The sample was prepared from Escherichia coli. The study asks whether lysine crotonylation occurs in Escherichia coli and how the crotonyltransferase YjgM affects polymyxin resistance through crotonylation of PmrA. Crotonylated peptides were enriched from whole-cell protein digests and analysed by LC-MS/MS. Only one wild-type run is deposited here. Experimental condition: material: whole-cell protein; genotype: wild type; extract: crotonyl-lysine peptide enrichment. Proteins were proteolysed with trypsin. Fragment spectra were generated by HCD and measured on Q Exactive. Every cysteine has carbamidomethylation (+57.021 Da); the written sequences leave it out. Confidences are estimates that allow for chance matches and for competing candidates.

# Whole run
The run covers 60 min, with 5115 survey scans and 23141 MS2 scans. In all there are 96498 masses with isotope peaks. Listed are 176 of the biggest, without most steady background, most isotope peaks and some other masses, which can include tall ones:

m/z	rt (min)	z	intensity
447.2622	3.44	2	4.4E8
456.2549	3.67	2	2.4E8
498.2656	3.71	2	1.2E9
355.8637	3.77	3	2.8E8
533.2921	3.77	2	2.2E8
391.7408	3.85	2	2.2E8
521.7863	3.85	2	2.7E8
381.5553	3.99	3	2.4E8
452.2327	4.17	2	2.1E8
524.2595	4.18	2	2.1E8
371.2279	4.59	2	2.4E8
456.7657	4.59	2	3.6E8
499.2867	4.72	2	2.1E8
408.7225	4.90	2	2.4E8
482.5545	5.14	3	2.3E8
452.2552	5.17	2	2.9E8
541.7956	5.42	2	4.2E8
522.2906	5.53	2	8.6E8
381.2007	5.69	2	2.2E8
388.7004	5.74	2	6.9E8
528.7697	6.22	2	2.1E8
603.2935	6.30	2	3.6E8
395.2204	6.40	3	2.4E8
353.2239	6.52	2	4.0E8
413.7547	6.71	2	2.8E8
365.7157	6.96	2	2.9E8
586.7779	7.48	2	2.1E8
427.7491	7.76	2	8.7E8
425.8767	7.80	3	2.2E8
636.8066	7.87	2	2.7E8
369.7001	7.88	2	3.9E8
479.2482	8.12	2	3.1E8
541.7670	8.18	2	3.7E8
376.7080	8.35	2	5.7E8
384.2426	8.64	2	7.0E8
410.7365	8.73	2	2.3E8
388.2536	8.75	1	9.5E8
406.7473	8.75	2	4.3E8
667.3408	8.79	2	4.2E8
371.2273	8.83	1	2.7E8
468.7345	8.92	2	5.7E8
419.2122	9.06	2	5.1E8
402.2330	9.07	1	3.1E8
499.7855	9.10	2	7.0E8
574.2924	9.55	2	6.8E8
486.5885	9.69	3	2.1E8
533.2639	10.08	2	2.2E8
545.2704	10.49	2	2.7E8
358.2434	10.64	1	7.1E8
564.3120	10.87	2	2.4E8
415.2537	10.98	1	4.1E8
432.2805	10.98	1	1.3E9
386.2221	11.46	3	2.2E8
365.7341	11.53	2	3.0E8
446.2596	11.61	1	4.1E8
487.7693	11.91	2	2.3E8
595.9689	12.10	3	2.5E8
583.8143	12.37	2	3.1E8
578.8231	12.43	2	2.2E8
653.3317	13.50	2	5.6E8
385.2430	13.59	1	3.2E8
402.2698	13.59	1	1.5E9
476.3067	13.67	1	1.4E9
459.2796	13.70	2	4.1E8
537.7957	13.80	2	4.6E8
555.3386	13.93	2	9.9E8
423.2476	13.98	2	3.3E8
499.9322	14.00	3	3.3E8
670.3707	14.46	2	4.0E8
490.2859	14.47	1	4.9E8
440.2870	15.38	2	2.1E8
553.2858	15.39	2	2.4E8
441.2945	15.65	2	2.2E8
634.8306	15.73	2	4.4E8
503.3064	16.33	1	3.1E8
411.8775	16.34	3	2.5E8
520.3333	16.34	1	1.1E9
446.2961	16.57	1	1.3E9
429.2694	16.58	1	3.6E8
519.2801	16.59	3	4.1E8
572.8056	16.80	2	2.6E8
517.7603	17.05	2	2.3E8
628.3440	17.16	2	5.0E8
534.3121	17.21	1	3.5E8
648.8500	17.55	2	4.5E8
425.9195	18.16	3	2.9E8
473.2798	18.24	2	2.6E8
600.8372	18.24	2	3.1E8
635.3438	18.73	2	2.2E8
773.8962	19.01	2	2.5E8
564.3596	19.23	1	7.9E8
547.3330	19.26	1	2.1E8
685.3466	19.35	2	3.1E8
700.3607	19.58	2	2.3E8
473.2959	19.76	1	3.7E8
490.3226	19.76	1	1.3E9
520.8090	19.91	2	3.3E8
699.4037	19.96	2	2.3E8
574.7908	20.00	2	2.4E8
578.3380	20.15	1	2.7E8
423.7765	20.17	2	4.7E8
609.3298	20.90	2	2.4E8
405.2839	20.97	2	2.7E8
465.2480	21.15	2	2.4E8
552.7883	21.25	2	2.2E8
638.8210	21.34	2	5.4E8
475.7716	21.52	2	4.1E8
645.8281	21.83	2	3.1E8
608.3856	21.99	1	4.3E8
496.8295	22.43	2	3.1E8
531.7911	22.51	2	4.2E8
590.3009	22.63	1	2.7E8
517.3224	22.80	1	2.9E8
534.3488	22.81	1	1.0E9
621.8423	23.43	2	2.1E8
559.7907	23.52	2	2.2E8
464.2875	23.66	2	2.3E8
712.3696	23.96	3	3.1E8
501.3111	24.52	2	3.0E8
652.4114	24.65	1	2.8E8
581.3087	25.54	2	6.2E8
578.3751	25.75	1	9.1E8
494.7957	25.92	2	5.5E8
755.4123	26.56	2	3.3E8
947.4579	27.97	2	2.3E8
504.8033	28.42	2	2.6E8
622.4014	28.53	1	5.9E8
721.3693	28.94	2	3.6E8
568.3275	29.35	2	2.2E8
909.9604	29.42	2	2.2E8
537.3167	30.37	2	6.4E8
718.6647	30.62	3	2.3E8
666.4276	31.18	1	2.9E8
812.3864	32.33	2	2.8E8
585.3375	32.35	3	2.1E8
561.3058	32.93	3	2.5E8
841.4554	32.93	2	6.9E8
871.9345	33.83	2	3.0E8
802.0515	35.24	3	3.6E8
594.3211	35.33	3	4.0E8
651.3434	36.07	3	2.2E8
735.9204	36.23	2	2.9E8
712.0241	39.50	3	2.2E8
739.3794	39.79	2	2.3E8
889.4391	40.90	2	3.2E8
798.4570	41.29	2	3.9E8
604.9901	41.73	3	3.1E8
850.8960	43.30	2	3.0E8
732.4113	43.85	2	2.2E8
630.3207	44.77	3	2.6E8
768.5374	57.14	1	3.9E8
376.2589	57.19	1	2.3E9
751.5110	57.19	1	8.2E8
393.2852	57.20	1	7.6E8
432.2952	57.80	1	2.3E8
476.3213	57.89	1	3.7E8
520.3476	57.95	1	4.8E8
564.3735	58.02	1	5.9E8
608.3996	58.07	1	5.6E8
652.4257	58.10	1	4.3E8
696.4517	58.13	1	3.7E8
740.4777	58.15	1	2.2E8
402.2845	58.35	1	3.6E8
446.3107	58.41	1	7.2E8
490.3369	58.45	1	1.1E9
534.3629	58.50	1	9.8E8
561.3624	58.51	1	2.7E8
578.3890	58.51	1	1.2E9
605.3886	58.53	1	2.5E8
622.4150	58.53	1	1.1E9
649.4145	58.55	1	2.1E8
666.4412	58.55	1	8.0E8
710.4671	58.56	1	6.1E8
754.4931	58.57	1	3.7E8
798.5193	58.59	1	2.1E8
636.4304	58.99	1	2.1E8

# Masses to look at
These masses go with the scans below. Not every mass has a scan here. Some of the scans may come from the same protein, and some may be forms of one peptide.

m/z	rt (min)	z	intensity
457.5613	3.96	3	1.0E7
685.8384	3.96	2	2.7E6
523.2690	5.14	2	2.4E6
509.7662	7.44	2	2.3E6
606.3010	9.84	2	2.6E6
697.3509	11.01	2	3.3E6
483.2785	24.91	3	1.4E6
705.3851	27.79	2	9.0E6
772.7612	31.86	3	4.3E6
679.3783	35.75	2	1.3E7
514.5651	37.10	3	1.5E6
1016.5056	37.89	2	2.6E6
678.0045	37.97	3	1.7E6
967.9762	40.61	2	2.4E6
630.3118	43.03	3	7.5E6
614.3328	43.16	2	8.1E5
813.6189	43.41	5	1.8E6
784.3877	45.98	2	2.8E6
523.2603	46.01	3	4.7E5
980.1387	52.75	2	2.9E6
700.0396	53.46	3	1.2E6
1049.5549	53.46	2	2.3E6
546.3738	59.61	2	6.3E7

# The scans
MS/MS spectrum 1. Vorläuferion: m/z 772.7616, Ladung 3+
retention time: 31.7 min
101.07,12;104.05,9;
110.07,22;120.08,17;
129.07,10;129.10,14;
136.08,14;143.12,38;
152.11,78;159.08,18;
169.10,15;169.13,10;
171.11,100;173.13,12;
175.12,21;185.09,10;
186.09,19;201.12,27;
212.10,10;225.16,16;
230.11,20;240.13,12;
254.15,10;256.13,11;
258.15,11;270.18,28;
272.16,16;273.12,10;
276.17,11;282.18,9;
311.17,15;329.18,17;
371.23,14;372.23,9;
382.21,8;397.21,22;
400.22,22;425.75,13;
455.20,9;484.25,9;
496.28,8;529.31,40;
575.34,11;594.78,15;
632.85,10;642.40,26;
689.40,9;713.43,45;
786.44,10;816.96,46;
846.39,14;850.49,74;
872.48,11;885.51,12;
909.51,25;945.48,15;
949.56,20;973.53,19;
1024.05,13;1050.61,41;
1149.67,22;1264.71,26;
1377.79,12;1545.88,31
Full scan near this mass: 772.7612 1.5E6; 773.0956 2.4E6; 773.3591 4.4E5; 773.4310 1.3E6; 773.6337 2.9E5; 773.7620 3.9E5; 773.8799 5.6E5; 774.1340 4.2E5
Peaks accounted for: immonium Q at 101.07, immonium H at 110.07, int. GA at 129.07, a2 at 143.12, int. TG at 159.08, int. PA at 169.10, b2 at 171.11, int. VT-CO at 173.13, y1 at 175.12, int. SP at 185.09, int. GQ at 186.09, int. VT at 201.12, int. TGA-H2O at 212.10, int. TGA at 230.11, int. VTG-H2O at 240.13, int. GK(+68.03) at 254.15, int. SPA at 256.13, int. VTG at 258.15, b3 at 270.18, int. AVT at 272.16, int. GQS at 273.12, y2 at 276.17, int. PAL at 282.18, int. AVTG at 329.18, b4 at 371.23, int. PALD at 397.21, y7++ at 425.75, int. PALDV at 496.28, y4 at 529.31, y10++ at 575.34, y11++ at 632.85, y5 at 642.40, y12++ at 689.40, y6 at 713.43, y15++ at 816.96, y7 at 850.49, y16-NH3++ at 872.48, y17++ at 909.51, y8 at 949.56, y19++ at 973.53, y20++ at 1024.05, y9 at 1050.61, y10 at 1149.67, y11 at 1264.71, y12 at 1377.79, y14 at 1545.88
Proposed peptides:
1. VAVTGAGQSPALDVTVHAIGK(+68.03)TR | confident, 99%

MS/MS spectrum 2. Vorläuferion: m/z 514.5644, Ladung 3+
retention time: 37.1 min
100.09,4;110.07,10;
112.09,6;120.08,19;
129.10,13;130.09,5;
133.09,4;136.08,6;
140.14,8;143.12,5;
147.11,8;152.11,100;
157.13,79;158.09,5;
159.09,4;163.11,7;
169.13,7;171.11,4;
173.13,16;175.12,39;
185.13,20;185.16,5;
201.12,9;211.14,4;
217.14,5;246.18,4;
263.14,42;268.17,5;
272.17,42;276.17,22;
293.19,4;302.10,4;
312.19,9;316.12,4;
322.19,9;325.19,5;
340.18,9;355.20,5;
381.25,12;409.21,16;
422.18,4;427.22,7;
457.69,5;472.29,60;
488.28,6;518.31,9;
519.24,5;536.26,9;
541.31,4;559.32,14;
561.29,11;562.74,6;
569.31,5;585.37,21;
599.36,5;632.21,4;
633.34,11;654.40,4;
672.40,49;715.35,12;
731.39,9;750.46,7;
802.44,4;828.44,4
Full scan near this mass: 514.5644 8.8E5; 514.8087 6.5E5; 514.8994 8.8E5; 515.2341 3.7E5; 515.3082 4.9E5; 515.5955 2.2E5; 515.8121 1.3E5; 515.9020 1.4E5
Peaks accounted for: -
Proposed peptides: none found

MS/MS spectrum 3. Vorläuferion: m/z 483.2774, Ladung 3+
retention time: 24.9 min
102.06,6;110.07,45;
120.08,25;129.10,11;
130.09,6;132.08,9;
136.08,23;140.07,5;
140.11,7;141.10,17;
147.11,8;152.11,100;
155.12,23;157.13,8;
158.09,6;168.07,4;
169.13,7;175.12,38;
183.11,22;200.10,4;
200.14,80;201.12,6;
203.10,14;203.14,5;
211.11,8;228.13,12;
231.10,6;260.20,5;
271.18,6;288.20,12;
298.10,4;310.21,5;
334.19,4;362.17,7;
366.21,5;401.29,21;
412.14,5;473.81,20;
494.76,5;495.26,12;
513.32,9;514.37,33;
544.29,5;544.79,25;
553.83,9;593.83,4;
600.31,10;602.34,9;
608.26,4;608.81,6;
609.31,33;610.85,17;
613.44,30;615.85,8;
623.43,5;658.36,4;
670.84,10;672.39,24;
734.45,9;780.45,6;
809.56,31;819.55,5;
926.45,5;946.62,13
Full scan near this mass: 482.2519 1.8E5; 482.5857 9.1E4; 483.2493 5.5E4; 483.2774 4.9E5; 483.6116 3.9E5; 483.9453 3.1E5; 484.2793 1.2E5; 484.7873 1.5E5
Peaks accounted for: immonium H at 110.07, y1-NH3 at 158.09, y1 at 175.12, a2 at 200.14, b2-NH3 at 211.11, b2 at 228.13, y2-NH3 at 271.18, y2 at 288.20, int. CH at 298.10, int. HK(+68.03) at 334.19, y3 at 401.29, int. NCH at 412.14, y7++ at 473.81, y4 at 514.37, y8++ at 553.83, y9-NH3++ at 602.34, int. NCHK(+68.03) at 608.26, y9++ at 610.85, y5 at 613.44, y6 at 809.56, y7 at 946.62
Proposed peptides:
1. NINCHK(+68.03)VLLLR | confident, 99%

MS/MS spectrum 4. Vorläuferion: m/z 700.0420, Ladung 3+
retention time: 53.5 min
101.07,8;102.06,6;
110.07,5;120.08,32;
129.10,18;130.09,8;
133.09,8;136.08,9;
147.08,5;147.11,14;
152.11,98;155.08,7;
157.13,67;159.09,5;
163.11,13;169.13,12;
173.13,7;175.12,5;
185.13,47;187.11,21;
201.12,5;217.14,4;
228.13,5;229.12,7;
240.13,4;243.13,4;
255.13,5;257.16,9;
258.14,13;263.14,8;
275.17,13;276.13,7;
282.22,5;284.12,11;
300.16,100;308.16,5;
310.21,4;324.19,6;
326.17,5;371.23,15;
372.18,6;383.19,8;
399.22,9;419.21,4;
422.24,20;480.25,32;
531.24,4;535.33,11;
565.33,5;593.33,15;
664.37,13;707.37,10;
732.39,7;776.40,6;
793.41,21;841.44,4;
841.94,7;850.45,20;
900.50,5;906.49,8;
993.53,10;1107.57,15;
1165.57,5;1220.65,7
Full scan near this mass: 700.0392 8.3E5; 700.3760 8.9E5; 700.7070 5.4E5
Peaks accounted for: immonium Q at 101.07, immonium E at 102.06, immonium F at 120.08, y1-H2O at 129.10, y1-NH3 at 130.09, y1 at 147.11, int. PG at 155.08, a2 at 157.13, int. SL-CO at 173.13, b2 at 185.13, int. SL at 201.12, int. LN at 228.13, int. ID at 229.12, int. LE at 243.13, y2-H2O at 257.16, y2-NH3 at 258.14, y2 at 275.17, int. FQ at 276.13, int. K(+68.03)L-CO at 282.22, int. PGE at 284.12, b3 at 300.16, int. EK(+68.03)-H2O at 308.16, int. K(+68.03)L at 310.21, int. EK(+68.03) at 326.17, a4 at 371.23, int. LEE at 372.18, int. GEK(+68.03) at 383.19, b4 at 399.22, y3 at 422.24, int. PGEK(+68.03) at 480.25, y4 at 535.33, int. PGEK(+68.03)L at 593.33, y5 at 664.37, int. PGEK(+68.03)LN at 707.37, y6 at 793.41, y14-H2O++ at 841.44, y14-NH3++ at 841.94, y14++ at 850.45, y7 at 906.49, y8 at 993.53, y9 at 1107.57, y10 at 1220.65
Proposed peptides:
1. AIDVPGEK(+68.03)LNSLEELFQK | confident, 99%

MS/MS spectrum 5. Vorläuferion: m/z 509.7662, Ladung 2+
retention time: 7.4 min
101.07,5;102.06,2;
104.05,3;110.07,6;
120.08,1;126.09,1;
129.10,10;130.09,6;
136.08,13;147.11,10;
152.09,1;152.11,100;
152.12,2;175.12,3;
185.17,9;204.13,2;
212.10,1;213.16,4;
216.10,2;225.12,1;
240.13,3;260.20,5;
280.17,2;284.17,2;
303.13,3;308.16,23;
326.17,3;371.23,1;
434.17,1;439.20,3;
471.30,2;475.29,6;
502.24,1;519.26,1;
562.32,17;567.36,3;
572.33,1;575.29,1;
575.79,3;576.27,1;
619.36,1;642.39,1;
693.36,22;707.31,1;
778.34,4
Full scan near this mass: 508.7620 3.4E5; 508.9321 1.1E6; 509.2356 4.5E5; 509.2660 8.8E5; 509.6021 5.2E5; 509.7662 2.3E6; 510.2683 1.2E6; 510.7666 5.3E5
Peaks accounted for: immonium Q at 101.07, a1 at 102.06, immonium M at 104.05, y1-H2O at 129.10, y1-NH3 at 130.09, y1 at 147.11, y2 at 260.20, int. SSQ at 303.13, b2-H2O at 308.16, b2 at 326.17, y3-NH3 at 371.23, int. MSSQ at 434.17, b3-H2O at 439.20, y4 at 475.29, int. K(+68.03)MSS at 502.24, y5 at 562.32, y6 at 693.36
Proposed peptides:
1. EK(+68.03)MSSQLK | probable, 95%

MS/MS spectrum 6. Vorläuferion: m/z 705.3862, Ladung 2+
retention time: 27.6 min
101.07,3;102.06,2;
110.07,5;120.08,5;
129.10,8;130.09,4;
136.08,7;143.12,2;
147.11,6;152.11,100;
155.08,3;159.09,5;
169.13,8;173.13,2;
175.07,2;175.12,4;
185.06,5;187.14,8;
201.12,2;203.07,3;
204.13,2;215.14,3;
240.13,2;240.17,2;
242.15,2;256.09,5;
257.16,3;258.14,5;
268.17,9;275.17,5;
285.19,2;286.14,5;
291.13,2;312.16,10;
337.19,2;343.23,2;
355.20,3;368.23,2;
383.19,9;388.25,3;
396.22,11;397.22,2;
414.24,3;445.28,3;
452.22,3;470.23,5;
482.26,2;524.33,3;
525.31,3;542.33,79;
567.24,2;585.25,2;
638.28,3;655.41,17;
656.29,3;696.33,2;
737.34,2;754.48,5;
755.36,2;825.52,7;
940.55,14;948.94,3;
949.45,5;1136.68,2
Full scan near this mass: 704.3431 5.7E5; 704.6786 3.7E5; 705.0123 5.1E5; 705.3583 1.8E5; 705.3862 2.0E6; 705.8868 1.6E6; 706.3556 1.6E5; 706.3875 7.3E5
Peaks accounted for: immonium Q at 101.07, y1-H2O at 129.10, y1-NH3 at 130.09, y1 at 147.11, int. PG at 155.08, a2 at 175.07, b2-H2O at 185.06, b2 at 203.07, int. AK(+68.03)-CO at 240.17, int. LQ at 242.15, b3-H2O at 256.09, y2-H2O at 257.16, y2-NH3 at 258.14, int. AK(+68.03) at 268.17, y2 at 275.17, int. DAV at 286.14, int. K(+68.03)D at 312.16, int. SAK(+68.03)-H2O at 337.19, int. SAK(+68.03) at 355.20, int. AK(+68.03)D at 383.19, y3 at 388.25, int. PGLQ at 396.22, y4 at 445.28, b4-H2O at 452.22, b4 at 470.23, int. K(+68.03)DAV at 482.26, y5-NH3 at 525.31, y5 at 542.33, b5-H2O at 567.24, b6-H2O at 638.28, y6 at 655.41, b6 at 656.29, b7-H2O at 737.34, y7 at 754.48, b7 at 755.36, y8 at 825.52, y9 at 940.55
Proposed peptides:
1. DSAK(+68.03)DAVIPGLQK | confident, 99%

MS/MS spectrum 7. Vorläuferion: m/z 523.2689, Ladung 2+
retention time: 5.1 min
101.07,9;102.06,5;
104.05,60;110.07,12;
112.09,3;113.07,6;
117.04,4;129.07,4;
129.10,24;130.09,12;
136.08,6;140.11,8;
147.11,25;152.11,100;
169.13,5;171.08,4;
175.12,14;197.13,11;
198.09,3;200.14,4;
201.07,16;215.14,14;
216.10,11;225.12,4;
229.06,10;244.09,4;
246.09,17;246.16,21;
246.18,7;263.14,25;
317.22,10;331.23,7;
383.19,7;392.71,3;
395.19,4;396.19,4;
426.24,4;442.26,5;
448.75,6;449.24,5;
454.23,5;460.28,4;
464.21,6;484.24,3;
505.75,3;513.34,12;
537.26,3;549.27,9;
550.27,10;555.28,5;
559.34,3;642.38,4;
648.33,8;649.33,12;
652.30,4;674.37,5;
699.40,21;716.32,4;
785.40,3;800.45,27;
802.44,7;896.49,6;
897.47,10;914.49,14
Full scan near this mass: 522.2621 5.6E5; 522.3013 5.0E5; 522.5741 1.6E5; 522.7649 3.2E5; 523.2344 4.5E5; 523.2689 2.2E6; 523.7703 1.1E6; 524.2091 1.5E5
Peaks accounted for: -
Proposed peptides: unassigned

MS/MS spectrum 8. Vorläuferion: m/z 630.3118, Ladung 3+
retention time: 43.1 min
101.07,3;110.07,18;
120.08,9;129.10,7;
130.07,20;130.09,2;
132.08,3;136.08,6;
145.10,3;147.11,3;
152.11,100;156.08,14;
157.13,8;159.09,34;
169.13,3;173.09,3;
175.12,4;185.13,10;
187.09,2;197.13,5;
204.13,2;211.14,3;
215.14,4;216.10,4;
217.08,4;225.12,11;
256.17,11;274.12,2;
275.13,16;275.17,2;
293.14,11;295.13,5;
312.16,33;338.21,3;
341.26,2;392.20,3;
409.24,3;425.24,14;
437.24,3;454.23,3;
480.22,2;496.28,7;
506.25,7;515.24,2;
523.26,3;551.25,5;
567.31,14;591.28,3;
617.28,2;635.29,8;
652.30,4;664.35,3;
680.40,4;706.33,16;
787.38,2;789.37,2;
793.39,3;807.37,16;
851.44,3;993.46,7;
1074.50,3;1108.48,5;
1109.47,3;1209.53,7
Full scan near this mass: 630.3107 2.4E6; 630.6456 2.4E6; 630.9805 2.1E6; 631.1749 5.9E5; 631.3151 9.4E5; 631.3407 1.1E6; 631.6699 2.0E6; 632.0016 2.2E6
Peaks accounted for: immonium H at 110.07, int. TA-CO at 145.10, y1 at 156.08, int. LA-CO at 157.13, immonium W at 159.09, int. TA at 173.09, int. LA at 185.13, int. IT-H2O at 197.13, int. IT at 215.14, int. TD at 217.08, int. LAA at 256.17, y2-H2O at 275.13, y2 at 293.14, b2-NH3 at 295.13, b2 at 312.16, y3 at 392.20, b3 at 425.24, int. ENVH at 480.22, b4 at 496.28, y4 at 506.25, b5 at 567.31, y5-H2O at 617.28, y5 at 635.29, b6 at 680.40, y6 at 706.33, y7-H2O at 789.37, y7 at 807.37, y8 at 993.46, y9 at 1108.48, y10 at 1209.53
Proposed peptides:
1. DK(+68.03)LAAITDWTAENVHH | probable, 90%

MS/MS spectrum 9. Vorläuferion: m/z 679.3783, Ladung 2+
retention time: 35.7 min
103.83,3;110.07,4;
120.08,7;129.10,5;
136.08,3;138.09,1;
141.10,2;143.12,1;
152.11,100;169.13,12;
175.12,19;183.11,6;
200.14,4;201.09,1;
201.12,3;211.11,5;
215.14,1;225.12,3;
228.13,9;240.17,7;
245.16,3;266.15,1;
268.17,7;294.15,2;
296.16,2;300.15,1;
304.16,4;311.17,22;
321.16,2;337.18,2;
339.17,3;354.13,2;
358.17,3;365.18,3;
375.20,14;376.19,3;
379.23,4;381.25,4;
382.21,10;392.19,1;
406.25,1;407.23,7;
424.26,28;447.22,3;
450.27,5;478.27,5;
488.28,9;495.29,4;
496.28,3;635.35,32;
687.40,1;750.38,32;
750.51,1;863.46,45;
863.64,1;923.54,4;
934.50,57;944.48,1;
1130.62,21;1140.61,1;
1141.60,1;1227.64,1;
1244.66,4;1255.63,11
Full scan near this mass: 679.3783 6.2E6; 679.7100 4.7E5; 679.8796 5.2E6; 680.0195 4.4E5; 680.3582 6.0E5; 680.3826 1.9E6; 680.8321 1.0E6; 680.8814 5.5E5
Peaks accounted for: immonium F at 120.08, y1 at 175.12, a2 at 200.14, int. AE at 201.09, b2-NH3 at 211.11, b2 at 228.13, int. K(+68.03)A-CO at 240.17, int. K(+68.03)A at 268.17, int. ALD at 300.15, y2 at 304.16, int. NK(+68.03) at 311.17, y3-NH3 at 358.17, y3 at 375.20, int. K(+68.03)AL at 381.25, int. NK(+68.03)A at 382.21, b3-H2O at 406.25, b3-NH3 at 407.23, b3 at 424.26, int. ALDF at 447.22, b4-NH3 at 478.27, y4 at 488.28, b4 at 495.29, y5 at 635.35, y6 at 750.38, y7 at 863.46, y8 at 934.50, y9 at 1130.62, y10-NH3 at 1227.64, y10 at 1244.66
Proposed peptides:
1. INK(+68.03)ALDFIAER | confident, 99%

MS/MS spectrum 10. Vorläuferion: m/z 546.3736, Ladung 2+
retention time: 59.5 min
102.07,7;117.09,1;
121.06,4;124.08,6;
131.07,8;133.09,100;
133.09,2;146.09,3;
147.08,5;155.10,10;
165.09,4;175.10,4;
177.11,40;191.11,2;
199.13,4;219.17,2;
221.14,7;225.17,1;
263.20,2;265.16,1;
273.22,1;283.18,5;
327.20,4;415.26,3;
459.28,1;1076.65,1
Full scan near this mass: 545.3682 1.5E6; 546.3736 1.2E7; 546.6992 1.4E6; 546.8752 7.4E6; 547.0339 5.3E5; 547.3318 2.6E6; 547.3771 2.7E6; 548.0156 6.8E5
Peaks accounted for: -
Proposed peptides: none found

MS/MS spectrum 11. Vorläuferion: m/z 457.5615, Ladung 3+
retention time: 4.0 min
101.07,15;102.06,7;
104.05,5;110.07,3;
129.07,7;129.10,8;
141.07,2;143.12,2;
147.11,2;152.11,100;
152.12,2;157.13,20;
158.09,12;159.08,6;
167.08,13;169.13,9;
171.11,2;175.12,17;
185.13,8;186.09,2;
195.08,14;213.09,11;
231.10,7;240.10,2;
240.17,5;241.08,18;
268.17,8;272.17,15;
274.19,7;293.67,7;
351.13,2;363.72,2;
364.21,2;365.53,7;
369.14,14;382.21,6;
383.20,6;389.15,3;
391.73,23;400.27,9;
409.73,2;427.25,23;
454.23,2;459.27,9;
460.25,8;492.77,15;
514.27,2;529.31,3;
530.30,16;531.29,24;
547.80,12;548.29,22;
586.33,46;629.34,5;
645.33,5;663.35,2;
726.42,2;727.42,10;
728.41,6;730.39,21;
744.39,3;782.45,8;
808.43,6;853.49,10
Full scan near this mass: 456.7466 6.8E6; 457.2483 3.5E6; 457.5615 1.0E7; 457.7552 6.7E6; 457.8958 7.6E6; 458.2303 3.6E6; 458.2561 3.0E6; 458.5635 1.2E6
Peaks accounted for: immonium Q at 101.07, a1 at 102.06, immonium M at 104.05, y1-NH3 at 158.09, y1 at 175.12, a2 at 231.10, int. AK(+68.03)-CO at 240.17, b2-H2O at 241.08, int. AK(+68.03) at 268.17, y2 at 272.17, y5++ at 293.67, b3-H2O at 369.14, int. K(+68.03)GE at 383.20, int. EQM at 389.15, y6++ at 391.73, y3 at 400.27, y7++ at 427.25, int. AK(+68.03)GE at 454.23, y8++ at 492.77, y4 at 529.31, y9-H2O++ at 547.80, y9-NH3++ at 548.29, y5 at 586.33, y6 at 782.45, y7 at 853.49
Proposed peptides:
1. EEQMAK(+68.03)GEKPR | confident, 99%

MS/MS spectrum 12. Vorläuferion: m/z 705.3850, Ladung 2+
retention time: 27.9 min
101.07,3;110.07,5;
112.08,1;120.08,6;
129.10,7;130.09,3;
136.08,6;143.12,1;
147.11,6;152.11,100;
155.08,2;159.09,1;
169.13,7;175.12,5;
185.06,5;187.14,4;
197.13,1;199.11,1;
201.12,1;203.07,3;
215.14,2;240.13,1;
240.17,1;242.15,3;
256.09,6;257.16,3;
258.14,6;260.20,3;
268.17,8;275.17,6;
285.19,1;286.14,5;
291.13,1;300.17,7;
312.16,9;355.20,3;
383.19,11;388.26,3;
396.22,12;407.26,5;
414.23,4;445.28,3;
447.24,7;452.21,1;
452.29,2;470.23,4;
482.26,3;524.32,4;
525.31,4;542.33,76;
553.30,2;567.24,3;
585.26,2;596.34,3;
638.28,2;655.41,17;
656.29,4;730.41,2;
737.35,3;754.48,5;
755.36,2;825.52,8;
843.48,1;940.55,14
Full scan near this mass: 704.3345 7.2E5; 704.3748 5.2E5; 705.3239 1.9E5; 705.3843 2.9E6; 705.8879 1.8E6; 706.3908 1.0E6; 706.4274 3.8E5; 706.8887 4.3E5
Same precursor as scan 6 and at about the same time. Shared peaks include scan 6's y2, y3, y4, y5, y6, y7, y8 and y9.
Peaks accounted for: immonium Q at 101.07, y1-H2O at 129.10, y1-NH3 at 130.09, y1 at 147.11, int. PG at 155.08, b2-H2O at 185.06, b2 at 203.07, int. AK(+68.03)-CO at 240.17, int. LQ at 242.15, b3-H2O at 256.09, y2-H2O at 257.16, y2-NH3 at 258.14, int. AK(+68.03) at 268.17, y2 at 275.17, int. DAV at 286.14, int. K(+68.03)D at 312.16, int. SAK(+68.03) at 355.20, int. AK(+68.03)D at 383.19, y3 at 388.26, int. PGLQ at 396.22, y4 at 445.28, b4-H2O at 452.21, b4 at 470.23, int. K(+68.03)DAV at 482.26, y5-NH3 at 525.31, y5 at 542.33, b5-H2O at 567.24, b5 at 585.26, b6-H2O at 638.28, y6 at 655.41, b6 at 656.29, b7-H2O at 737.35, y7 at 754.48, b7 at 755.36, y8 at 825.52, y9 at 940.55
Proposed peptides:
1. DSAK(+68.03)DAVIPGLQK | confident, 99%

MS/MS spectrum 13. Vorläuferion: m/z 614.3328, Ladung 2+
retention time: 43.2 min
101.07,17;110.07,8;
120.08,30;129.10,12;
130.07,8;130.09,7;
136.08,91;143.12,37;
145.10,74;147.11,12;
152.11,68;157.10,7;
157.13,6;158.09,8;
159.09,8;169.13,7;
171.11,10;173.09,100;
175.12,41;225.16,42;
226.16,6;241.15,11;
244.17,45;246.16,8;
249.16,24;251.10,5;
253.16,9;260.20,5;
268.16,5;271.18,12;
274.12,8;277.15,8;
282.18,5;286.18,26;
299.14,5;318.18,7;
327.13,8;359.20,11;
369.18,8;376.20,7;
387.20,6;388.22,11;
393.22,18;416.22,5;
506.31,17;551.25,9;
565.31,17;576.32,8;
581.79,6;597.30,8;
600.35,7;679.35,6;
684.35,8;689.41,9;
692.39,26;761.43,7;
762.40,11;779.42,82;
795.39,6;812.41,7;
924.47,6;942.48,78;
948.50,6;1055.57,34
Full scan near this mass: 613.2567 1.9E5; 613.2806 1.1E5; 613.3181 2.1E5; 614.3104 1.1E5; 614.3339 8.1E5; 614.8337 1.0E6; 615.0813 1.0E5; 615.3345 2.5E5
Peaks accounted for: immonium F at 120.08, immonium Y at 136.08, a2 at 145.10, y1-NH3 at 158.09, immonium W at 159.09, b2 at 173.09, y1 at 175.12, y2 at 246.16, int. LY-CO at 249.16, int. YS at 251.10, b3-H2O at 268.16, int. SW at 274.12, int. LY at 277.15, b3 at 286.18, y3-NH3 at 376.20, int. SWL at 387.20, y3 at 393.22, y4 at 506.31, y5 at 692.39, y6-NH3 at 762.40, y6 at 779.42, y7-H2O at 924.47, y7 at 942.48, y8 at 1055.57
Proposed peptides:
1. TALYSWLFAR | confident, 99%

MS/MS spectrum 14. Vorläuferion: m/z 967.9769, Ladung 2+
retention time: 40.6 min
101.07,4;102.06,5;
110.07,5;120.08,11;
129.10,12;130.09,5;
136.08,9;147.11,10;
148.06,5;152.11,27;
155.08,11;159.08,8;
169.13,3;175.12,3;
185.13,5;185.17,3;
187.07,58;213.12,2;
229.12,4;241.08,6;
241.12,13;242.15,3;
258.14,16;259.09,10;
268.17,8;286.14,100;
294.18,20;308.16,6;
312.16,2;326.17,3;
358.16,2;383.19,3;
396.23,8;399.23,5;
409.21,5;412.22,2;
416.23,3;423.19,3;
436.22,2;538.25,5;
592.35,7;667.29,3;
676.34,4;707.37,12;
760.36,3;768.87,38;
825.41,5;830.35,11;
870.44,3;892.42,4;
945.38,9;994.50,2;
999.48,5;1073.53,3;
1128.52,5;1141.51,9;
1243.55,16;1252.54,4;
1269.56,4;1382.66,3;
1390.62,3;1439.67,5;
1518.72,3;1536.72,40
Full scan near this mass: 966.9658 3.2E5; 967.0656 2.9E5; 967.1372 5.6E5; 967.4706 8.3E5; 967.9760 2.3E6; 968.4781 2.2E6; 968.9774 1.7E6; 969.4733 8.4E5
Peaks accounted for: immonium Q at 101.07, immonium E at 102.06, immonium F at 120.08, y1-H2O at 129.10, y1-NH3 at 130.09, immonium Y at 136.08, y1 at 147.11, int. PG at 155.08, a2 at 159.08, b2 at 187.07, int. EE-H2O at 241.08, int. LQ at 242.15, a3 at 258.14, int. EE at 259.09, int. IPG at 268.17, b3 at 286.14, y2 at 294.18, int. K(+68.03)D at 312.16, int. PGLQ at 396.23, b4 at 399.23, y3 at 409.21, y4 at 538.25, int. PGLQK(+68.03) at 592.35, y5 at 667.29, int. PGLQK(+68.03)D at 707.37, y12++ at 768.87, y13++ at 825.41, y6 at 830.35, y7 at 945.38, y8 at 1141.51, y9-NH3 at 1252.54, y9 at 1269.56, y10 at 1382.66, y11 at 1439.67, y12-H2O at 1518.72, y12 at 1536.72
Proposed peptides:
1. DAVIPGLQK(+68.03)DYEEDFK | confident, 99%

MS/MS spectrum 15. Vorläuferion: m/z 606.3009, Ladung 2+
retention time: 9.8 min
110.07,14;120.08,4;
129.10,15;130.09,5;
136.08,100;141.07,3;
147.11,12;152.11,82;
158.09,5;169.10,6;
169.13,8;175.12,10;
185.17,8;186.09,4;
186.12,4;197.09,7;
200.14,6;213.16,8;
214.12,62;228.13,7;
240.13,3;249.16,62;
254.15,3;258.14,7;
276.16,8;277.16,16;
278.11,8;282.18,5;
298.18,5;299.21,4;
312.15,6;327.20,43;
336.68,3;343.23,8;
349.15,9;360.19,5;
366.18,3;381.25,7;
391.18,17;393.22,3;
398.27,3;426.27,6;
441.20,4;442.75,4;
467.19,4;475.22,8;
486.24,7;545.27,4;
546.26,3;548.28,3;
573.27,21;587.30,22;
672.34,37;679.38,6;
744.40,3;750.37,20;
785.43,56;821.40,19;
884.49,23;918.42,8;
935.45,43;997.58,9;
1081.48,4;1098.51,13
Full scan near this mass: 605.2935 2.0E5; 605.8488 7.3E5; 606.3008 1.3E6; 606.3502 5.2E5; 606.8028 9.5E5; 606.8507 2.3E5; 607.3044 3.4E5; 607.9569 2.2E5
Peaks accounted for: -
Proposed peptides: unassigned
Some peaks fit a peptide that may have been co-isolated: VNLVIVSHSSR [z=2] - y1 at 175.12, b2 at 214.12, b3 at 327.20, b4 at 426.27, y4 at 486.24, y5 at 573.27, y6 at 672.34, y7 at 785.43, y8 at 884.49, y9 at 997.58

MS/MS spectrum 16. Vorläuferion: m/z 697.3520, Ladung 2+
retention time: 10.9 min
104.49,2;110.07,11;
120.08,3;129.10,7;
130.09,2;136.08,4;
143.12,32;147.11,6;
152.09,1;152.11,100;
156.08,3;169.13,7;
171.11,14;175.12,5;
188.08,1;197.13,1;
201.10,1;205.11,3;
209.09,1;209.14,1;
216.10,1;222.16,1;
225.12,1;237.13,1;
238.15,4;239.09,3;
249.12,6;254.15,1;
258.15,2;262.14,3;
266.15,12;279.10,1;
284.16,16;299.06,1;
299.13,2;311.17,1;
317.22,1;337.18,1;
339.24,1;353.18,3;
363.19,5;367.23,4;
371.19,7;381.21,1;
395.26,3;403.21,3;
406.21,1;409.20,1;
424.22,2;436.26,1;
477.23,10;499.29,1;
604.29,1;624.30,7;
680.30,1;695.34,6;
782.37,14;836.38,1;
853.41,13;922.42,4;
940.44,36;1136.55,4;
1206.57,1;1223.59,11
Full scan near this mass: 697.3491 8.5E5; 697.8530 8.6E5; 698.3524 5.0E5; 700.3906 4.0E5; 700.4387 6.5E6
Peaks accounted for: immonium F at 120.08, y1-H2O at 129.10, y1-NH3 at 130.09, a2 at 143.12, y1 at 147.11, b2 at 171.11, int. NT at 216.10, b3 at 258.15, y2 at 262.14, int. SK(+68.03)-H2O at 266.15, int. SK(+68.03) at 284.16, int. SK(+68.03)S-H2O at 353.18, y3 at 363.19, int. SK(+68.03)S at 371.19, y4 at 477.23, y5 at 624.30, y6 at 695.34, y7 at 782.37, y8-NH3 at 836.38, y8 at 853.41, y9-H2O at 922.42, y9 at 940.44, y10 at 1136.55, y11-NH3 at 1206.57, y11 at 1223.59
Proposed peptides:
1. AVSK(+68.03)SASAFNTDK | probable, 90%

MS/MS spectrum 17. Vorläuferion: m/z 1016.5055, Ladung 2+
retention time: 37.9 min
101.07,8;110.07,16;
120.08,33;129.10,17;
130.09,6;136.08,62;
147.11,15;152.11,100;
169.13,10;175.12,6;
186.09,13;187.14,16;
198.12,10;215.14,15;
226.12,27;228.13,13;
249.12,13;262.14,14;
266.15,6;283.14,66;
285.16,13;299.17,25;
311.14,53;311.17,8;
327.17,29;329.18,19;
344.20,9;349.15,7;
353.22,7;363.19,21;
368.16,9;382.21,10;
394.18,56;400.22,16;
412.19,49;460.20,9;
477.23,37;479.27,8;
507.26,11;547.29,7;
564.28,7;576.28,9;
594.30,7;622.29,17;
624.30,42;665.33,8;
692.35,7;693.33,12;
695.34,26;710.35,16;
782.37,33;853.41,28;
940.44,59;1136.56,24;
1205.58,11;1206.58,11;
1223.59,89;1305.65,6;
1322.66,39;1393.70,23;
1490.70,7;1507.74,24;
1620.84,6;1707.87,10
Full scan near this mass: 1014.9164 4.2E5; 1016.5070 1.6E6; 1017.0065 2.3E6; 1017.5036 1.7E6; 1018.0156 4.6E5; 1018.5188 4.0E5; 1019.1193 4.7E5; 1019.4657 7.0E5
Compared with scan 16, the neutral mass is about 638.31 Da heavier. Shared peaks include scan 16's y4, y5, y6, y7, y8, y9, y10 and y11.
Peaks accounted for: immonium F at 120.08, y1-H2O at 129.10, y1-NH3 at 130.09, immonium Y at 136.08, y1 at 147.11, int. NA at 186.09, int. TL-CO at 187.14, int. TL at 215.14, int. LN at 228.13, int. FT at 249.12, y2 at 262.14, a2 at 283.14, int. NAV at 285.16, int. LNA at 299.17, b2 at 311.14, int. TLN-H2O at 311.17, int. TLN at 329.18, y3 at 363.19, b3-H2O at 394.18, int. TLNA at 400.22, b3 at 412.19, y4-NH3 at 460.20, y4 at 477.23, b4-H2O at 507.26, b5-NH3 at 622.29, y5 at 624.30, b6-H2O at 692.35, b6-NH3 at 693.33, y6 at 695.34, b6 at 710.35, y7 at 782.37, y8 at 853.41, y9 at 940.44, y10 at 1136.56, y11-H2O at 1205.58, y11-H2O M+1 at 1206.58, y11 at 1223.59, y12 at 1322.66, y13 at 1393.70, y14-NH3 at 1490.70, y14 at 1507.74, y15 at 1620.84
Proposed peptides:
1. YFTLNAVSK(+68.03)SASAFNTDK | confident, 99%

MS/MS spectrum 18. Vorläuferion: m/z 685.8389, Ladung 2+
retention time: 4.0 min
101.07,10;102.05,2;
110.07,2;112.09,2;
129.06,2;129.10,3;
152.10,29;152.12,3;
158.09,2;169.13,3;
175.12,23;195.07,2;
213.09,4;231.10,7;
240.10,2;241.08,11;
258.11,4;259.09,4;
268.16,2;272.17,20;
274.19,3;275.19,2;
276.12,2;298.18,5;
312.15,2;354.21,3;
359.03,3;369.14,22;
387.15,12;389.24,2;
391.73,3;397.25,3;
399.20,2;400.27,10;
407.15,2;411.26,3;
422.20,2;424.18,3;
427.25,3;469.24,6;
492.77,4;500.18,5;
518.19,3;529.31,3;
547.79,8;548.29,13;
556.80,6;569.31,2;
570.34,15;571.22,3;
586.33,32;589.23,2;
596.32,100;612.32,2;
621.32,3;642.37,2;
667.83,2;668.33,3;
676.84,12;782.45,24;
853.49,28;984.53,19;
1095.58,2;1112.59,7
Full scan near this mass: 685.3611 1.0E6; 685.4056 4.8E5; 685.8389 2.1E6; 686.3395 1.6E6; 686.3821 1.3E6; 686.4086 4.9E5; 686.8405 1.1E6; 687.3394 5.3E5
Same neutral mass as scan 11, in a different charge state and at about the same time. Shared peaks include scan 11's y3, y4, y5, y6, y6++, y7, y7++ and y8++.
Peaks accounted for: immonium Q at 101.07, a1 at 102.05, y1-NH3 at 158.09, y1 at 175.12, a2 at 231.10, b2-H2O at 241.08, int. EQ at 258.11, b2 at 259.09, int. AK(+68.03) at 268.16, y2 at 272.17, b3-H2O at 369.14, b3 at 387.15, y6++ at 391.73, int. MAK(+68.03) at 399.20, y3 at 400.27, y7++ at 427.25, y8++ at 492.77, b4-H2O at 500.18, b4 at 518.19, y4 at 529.31, y9-H2O++ at 547.79, y9-NH3++ at 548.29, y9++ at 556.80, y5-NH3 at 569.31, b5-H2O at 571.22, y5 at 586.33, b5 at 589.23, y10-H2O++ at 612.32, y10++ at 621.32, prec-H2O++ at 676.84, y6 at 782.45, y7 at 853.49, y8 at 984.53, y9 at 1112.59
Proposed peptides:
1. EEQMAK(+68.03)GEKPR | confident, 99%

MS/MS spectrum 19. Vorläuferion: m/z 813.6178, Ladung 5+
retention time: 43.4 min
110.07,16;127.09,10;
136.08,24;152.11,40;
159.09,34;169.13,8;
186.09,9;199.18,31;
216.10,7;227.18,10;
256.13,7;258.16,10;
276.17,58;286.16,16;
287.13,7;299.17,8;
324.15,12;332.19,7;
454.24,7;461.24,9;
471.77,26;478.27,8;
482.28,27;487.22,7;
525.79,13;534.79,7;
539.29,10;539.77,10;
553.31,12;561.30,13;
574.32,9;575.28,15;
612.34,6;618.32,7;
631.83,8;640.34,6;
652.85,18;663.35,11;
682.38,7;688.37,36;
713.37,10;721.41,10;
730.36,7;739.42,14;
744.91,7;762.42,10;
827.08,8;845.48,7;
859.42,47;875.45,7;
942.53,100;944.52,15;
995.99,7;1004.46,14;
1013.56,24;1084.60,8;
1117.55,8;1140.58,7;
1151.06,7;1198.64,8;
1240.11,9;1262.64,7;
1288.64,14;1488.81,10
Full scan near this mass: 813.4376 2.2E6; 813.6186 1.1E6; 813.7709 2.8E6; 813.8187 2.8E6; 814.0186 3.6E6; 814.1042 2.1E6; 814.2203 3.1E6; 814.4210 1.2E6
Peaks accounted for: immonium H at 110.07, immonium Y at 136.08, immonium W at 159.09, int. NA at 186.09, a2 at 199.18, b2 at 227.18, y2 at 276.17, int. INA at 299.17, int. PPE at 324.15, int. PPEY at 487.22, b8++ at 539.29, y5 at 618.32, b10++ at 652.85, b11++ at 688.37, b12++ at 744.91, y20+++ at 827.08, y21+++ at 859.42, y16++ at 995.99, y8 at 1004.46, y9 at 1117.55, y20++ at 1240.11, y21++ at 1288.64, b12 at 1488.81
Proposed peptides:
1. LLWLNHHYINALPPEYVATHLQWHIEQENIDTR | probable, 90%

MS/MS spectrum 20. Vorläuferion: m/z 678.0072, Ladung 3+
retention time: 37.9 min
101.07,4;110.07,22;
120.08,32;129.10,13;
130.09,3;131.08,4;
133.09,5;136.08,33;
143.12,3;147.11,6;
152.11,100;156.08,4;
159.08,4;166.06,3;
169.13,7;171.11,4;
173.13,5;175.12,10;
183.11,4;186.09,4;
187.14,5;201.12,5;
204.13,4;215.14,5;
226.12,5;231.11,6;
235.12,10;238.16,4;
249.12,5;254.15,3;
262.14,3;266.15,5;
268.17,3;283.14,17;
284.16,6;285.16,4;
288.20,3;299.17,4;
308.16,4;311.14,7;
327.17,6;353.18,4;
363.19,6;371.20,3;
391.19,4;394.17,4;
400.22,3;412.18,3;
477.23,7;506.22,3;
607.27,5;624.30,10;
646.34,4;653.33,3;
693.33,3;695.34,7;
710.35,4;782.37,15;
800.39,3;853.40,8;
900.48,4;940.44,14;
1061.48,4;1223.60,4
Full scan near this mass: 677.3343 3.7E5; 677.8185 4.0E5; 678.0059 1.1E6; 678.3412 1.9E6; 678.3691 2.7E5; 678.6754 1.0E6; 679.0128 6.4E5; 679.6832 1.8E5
The same neutral mass as scan 17, in a different charge state and at about the same time. Recurring here: that scan's y3, y4, y5, y6, y7, y8, y9 and y11.
Peaks accounted for: immonium F at 120.08, y1-H2O at 129.10, y1-NH3 at 130.09, immonium Y at 136.08, y1 at 147.11, y2 at 262.14, a2 at 283.14, int. NAV at 285.16, int. LNA at 299.17, b2 at 311.14, int. SK(+68.03)S-H2O at 353.18, y3 at 363.19, int. SK(+68.03)S at 371.20, b3-H2O at 394.17, int. TLNA at 400.22, b3 at 412.18, y4 at 477.23, y5-NH3 at 607.27, y5 at 624.30, y12-NH3++ at 653.33, y6 at 695.34, b6 at 710.35, y7 at 782.37, y8 at 853.40, y9 at 940.44, y11 at 1223.60
Proposed peptides:
1. YFTLNAVSK(+68.03)SASAFNTDK | confident, 99%

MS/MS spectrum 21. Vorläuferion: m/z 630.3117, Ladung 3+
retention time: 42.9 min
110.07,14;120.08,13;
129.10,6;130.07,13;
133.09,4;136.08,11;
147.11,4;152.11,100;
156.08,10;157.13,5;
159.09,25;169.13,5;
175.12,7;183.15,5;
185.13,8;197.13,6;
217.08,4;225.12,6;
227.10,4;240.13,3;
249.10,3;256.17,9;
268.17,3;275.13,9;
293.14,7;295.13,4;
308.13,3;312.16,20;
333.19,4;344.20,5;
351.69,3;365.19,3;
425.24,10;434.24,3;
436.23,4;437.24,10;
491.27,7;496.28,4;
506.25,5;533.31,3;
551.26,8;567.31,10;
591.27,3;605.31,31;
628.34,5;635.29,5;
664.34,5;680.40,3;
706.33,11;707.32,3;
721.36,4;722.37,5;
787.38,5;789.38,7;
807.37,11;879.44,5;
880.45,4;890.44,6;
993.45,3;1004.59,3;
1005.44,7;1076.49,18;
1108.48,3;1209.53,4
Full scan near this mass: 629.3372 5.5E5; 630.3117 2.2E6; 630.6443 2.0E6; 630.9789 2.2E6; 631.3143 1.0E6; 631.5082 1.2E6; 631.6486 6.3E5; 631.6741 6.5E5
The same precursor as scan 8 and at about the same time. Shared peaks include scan 8's y2, y4, y5, y6, y7, y8, y9 and y10.
Peaks accounted for: immonium H at 110.07, y1 at 156.08, immonium W at 159.09, int. LAA at 256.17, y2-H2O at 275.13, y2 at 293.14, b2-NH3 at 295.13, b2 at 312.16, b3 at 425.24, b4 at 496.28, y4 at 506.25, b5 at 567.31, y5 at 635.29, b6 at 680.40, y6 at 706.33, y7 at 807.37, b8-NH3 at 879.44, y8 at 993.45, y9 at 1108.48, y10 at 1209.53
Proposed peptides:
1. DK(+68.03)LAAITDWTAENVHH | probable, 90%

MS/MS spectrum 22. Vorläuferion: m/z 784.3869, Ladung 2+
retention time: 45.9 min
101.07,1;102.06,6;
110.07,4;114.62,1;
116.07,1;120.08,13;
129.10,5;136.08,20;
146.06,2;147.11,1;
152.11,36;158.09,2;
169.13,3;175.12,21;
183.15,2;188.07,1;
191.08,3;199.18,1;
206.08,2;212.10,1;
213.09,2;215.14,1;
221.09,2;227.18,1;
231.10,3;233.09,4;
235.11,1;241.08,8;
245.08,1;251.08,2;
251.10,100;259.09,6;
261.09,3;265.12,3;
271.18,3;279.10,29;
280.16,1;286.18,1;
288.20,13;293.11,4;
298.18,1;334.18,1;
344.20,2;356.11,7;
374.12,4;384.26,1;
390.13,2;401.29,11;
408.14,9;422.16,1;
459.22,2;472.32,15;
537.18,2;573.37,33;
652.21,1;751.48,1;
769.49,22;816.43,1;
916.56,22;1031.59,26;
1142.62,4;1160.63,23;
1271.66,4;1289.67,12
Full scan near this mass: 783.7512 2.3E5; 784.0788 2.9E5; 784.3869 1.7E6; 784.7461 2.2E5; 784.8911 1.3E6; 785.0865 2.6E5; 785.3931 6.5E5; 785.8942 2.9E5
Peaks accounted for: immonium E at 102.06, immonium F at 120.08, immonium Y at 136.08, y1-NH3 at 158.09, y1 at 175.12, int. LL-CO at 199.18, int. LL at 227.18, int. EE-CO at 231.10, int. EE-H2O at 241.08, int. ED at 245.08, a2 at 251.10, int. EE at 259.09, b2-H2O at 261.09, int. YE-CO at 265.12, y2-NH3 at 271.18, b2 at 279.10, int. K(+68.03)T-H2O at 280.16, int. TAL at 286.18, y2 at 288.20, int. YE at 293.11, int. K(+68.03)T at 298.18, int. FK(+68.03) at 344.20, int. EED-H2O at 356.11, int. EED at 374.12, y3-NH3 at 384.26, b3-H2O at 390.13, y3 at 401.29, b3 at 408.14, int. YEE at 422.16, int. DFK(+68.03) at 459.22, y4 at 472.32, b4 at 537.18, y5 at 573.37, b5 at 652.21, y6-H2O at 751.48, y6 at 769.49, y7 at 916.56, y8 at 1031.59, y9-H2O at 1142.62, y9 at 1160.63, y10-H2O at 1271.66, y10 at 1289.67
Proposed peptides:
1. DYEEDFK(+68.03)TALLR | confident, 99%

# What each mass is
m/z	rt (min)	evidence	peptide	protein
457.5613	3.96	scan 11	EEQMAK(+68.03)GEKPR	gltX
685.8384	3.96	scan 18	EEQMAK(+68.03)GEKPR	gltX
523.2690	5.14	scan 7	unassigned	-
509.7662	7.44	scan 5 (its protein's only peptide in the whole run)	EK(+68.03)MSSQLK	yecJ (rests on one peptide)
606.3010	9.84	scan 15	unassigned	-
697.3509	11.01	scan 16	AVSK(+68.03)SASAFNTDK	gltX
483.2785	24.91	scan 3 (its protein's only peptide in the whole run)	NINCHK(+68.03)VLLLR	waaS (rests on one peptide)
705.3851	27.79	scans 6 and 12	DSAK(+68.03)DAVIPGLQK	yihD
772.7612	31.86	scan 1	VAVTGAGQSPALDVTVHAIGK(+68.03)TR	gltX
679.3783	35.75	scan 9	INK(+68.03)ALDFIAER	gltX
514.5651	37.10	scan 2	unassigned	-
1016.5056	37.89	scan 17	YFTLNAVSK(+68.03)SASAFNTDK	gltX
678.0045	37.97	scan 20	YFTLNAVSK(+68.03)SASAFNTDK	gltX
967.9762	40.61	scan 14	DAVIPGLQK(+68.03)DYEEDFK	yihD
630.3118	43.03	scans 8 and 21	DK(+68.03)LAAITDWTAENVHH	gltX
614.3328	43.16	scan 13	TALYSWLFAR	gltX
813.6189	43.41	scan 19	LLWLNHHYINALPPEYVATHLQWHIEQENIDTR	gltX
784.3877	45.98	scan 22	DYEEDFK(+68.03)TALLR	yihD
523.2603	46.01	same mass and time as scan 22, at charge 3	DYEEDFK(+68.03)TALLR	yihD
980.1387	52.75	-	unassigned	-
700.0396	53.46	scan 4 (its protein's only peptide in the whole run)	AIDVPGEK(+68.03)LNSLEELFQK	ftnB (rests on one peptide)
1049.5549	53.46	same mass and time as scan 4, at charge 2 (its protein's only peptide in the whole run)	AIDVPGEK(+68.03)LNSLEELFQK	ftnB (rests on one peptide)
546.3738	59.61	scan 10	likely a PEG-type polymer or detergent, one of a series with steps of C2H4O	-

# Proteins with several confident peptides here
- Scans 1, 8, 9, 11, 13, 16, 17, 18, 19, 20 and 21: 8 peptides of Glutamate--tRNA ligase (gltX, P04805). These scans cover residues 22-31, 110-120, 285-335, 393-408, 430-452 and 457-467 of its 471 residues.
- Scans 6, 12, 14 and 22: 3 peptides of Protein YihD (yihD, P0ADQ1). These scans cover residues 58-82 of its 89 residues.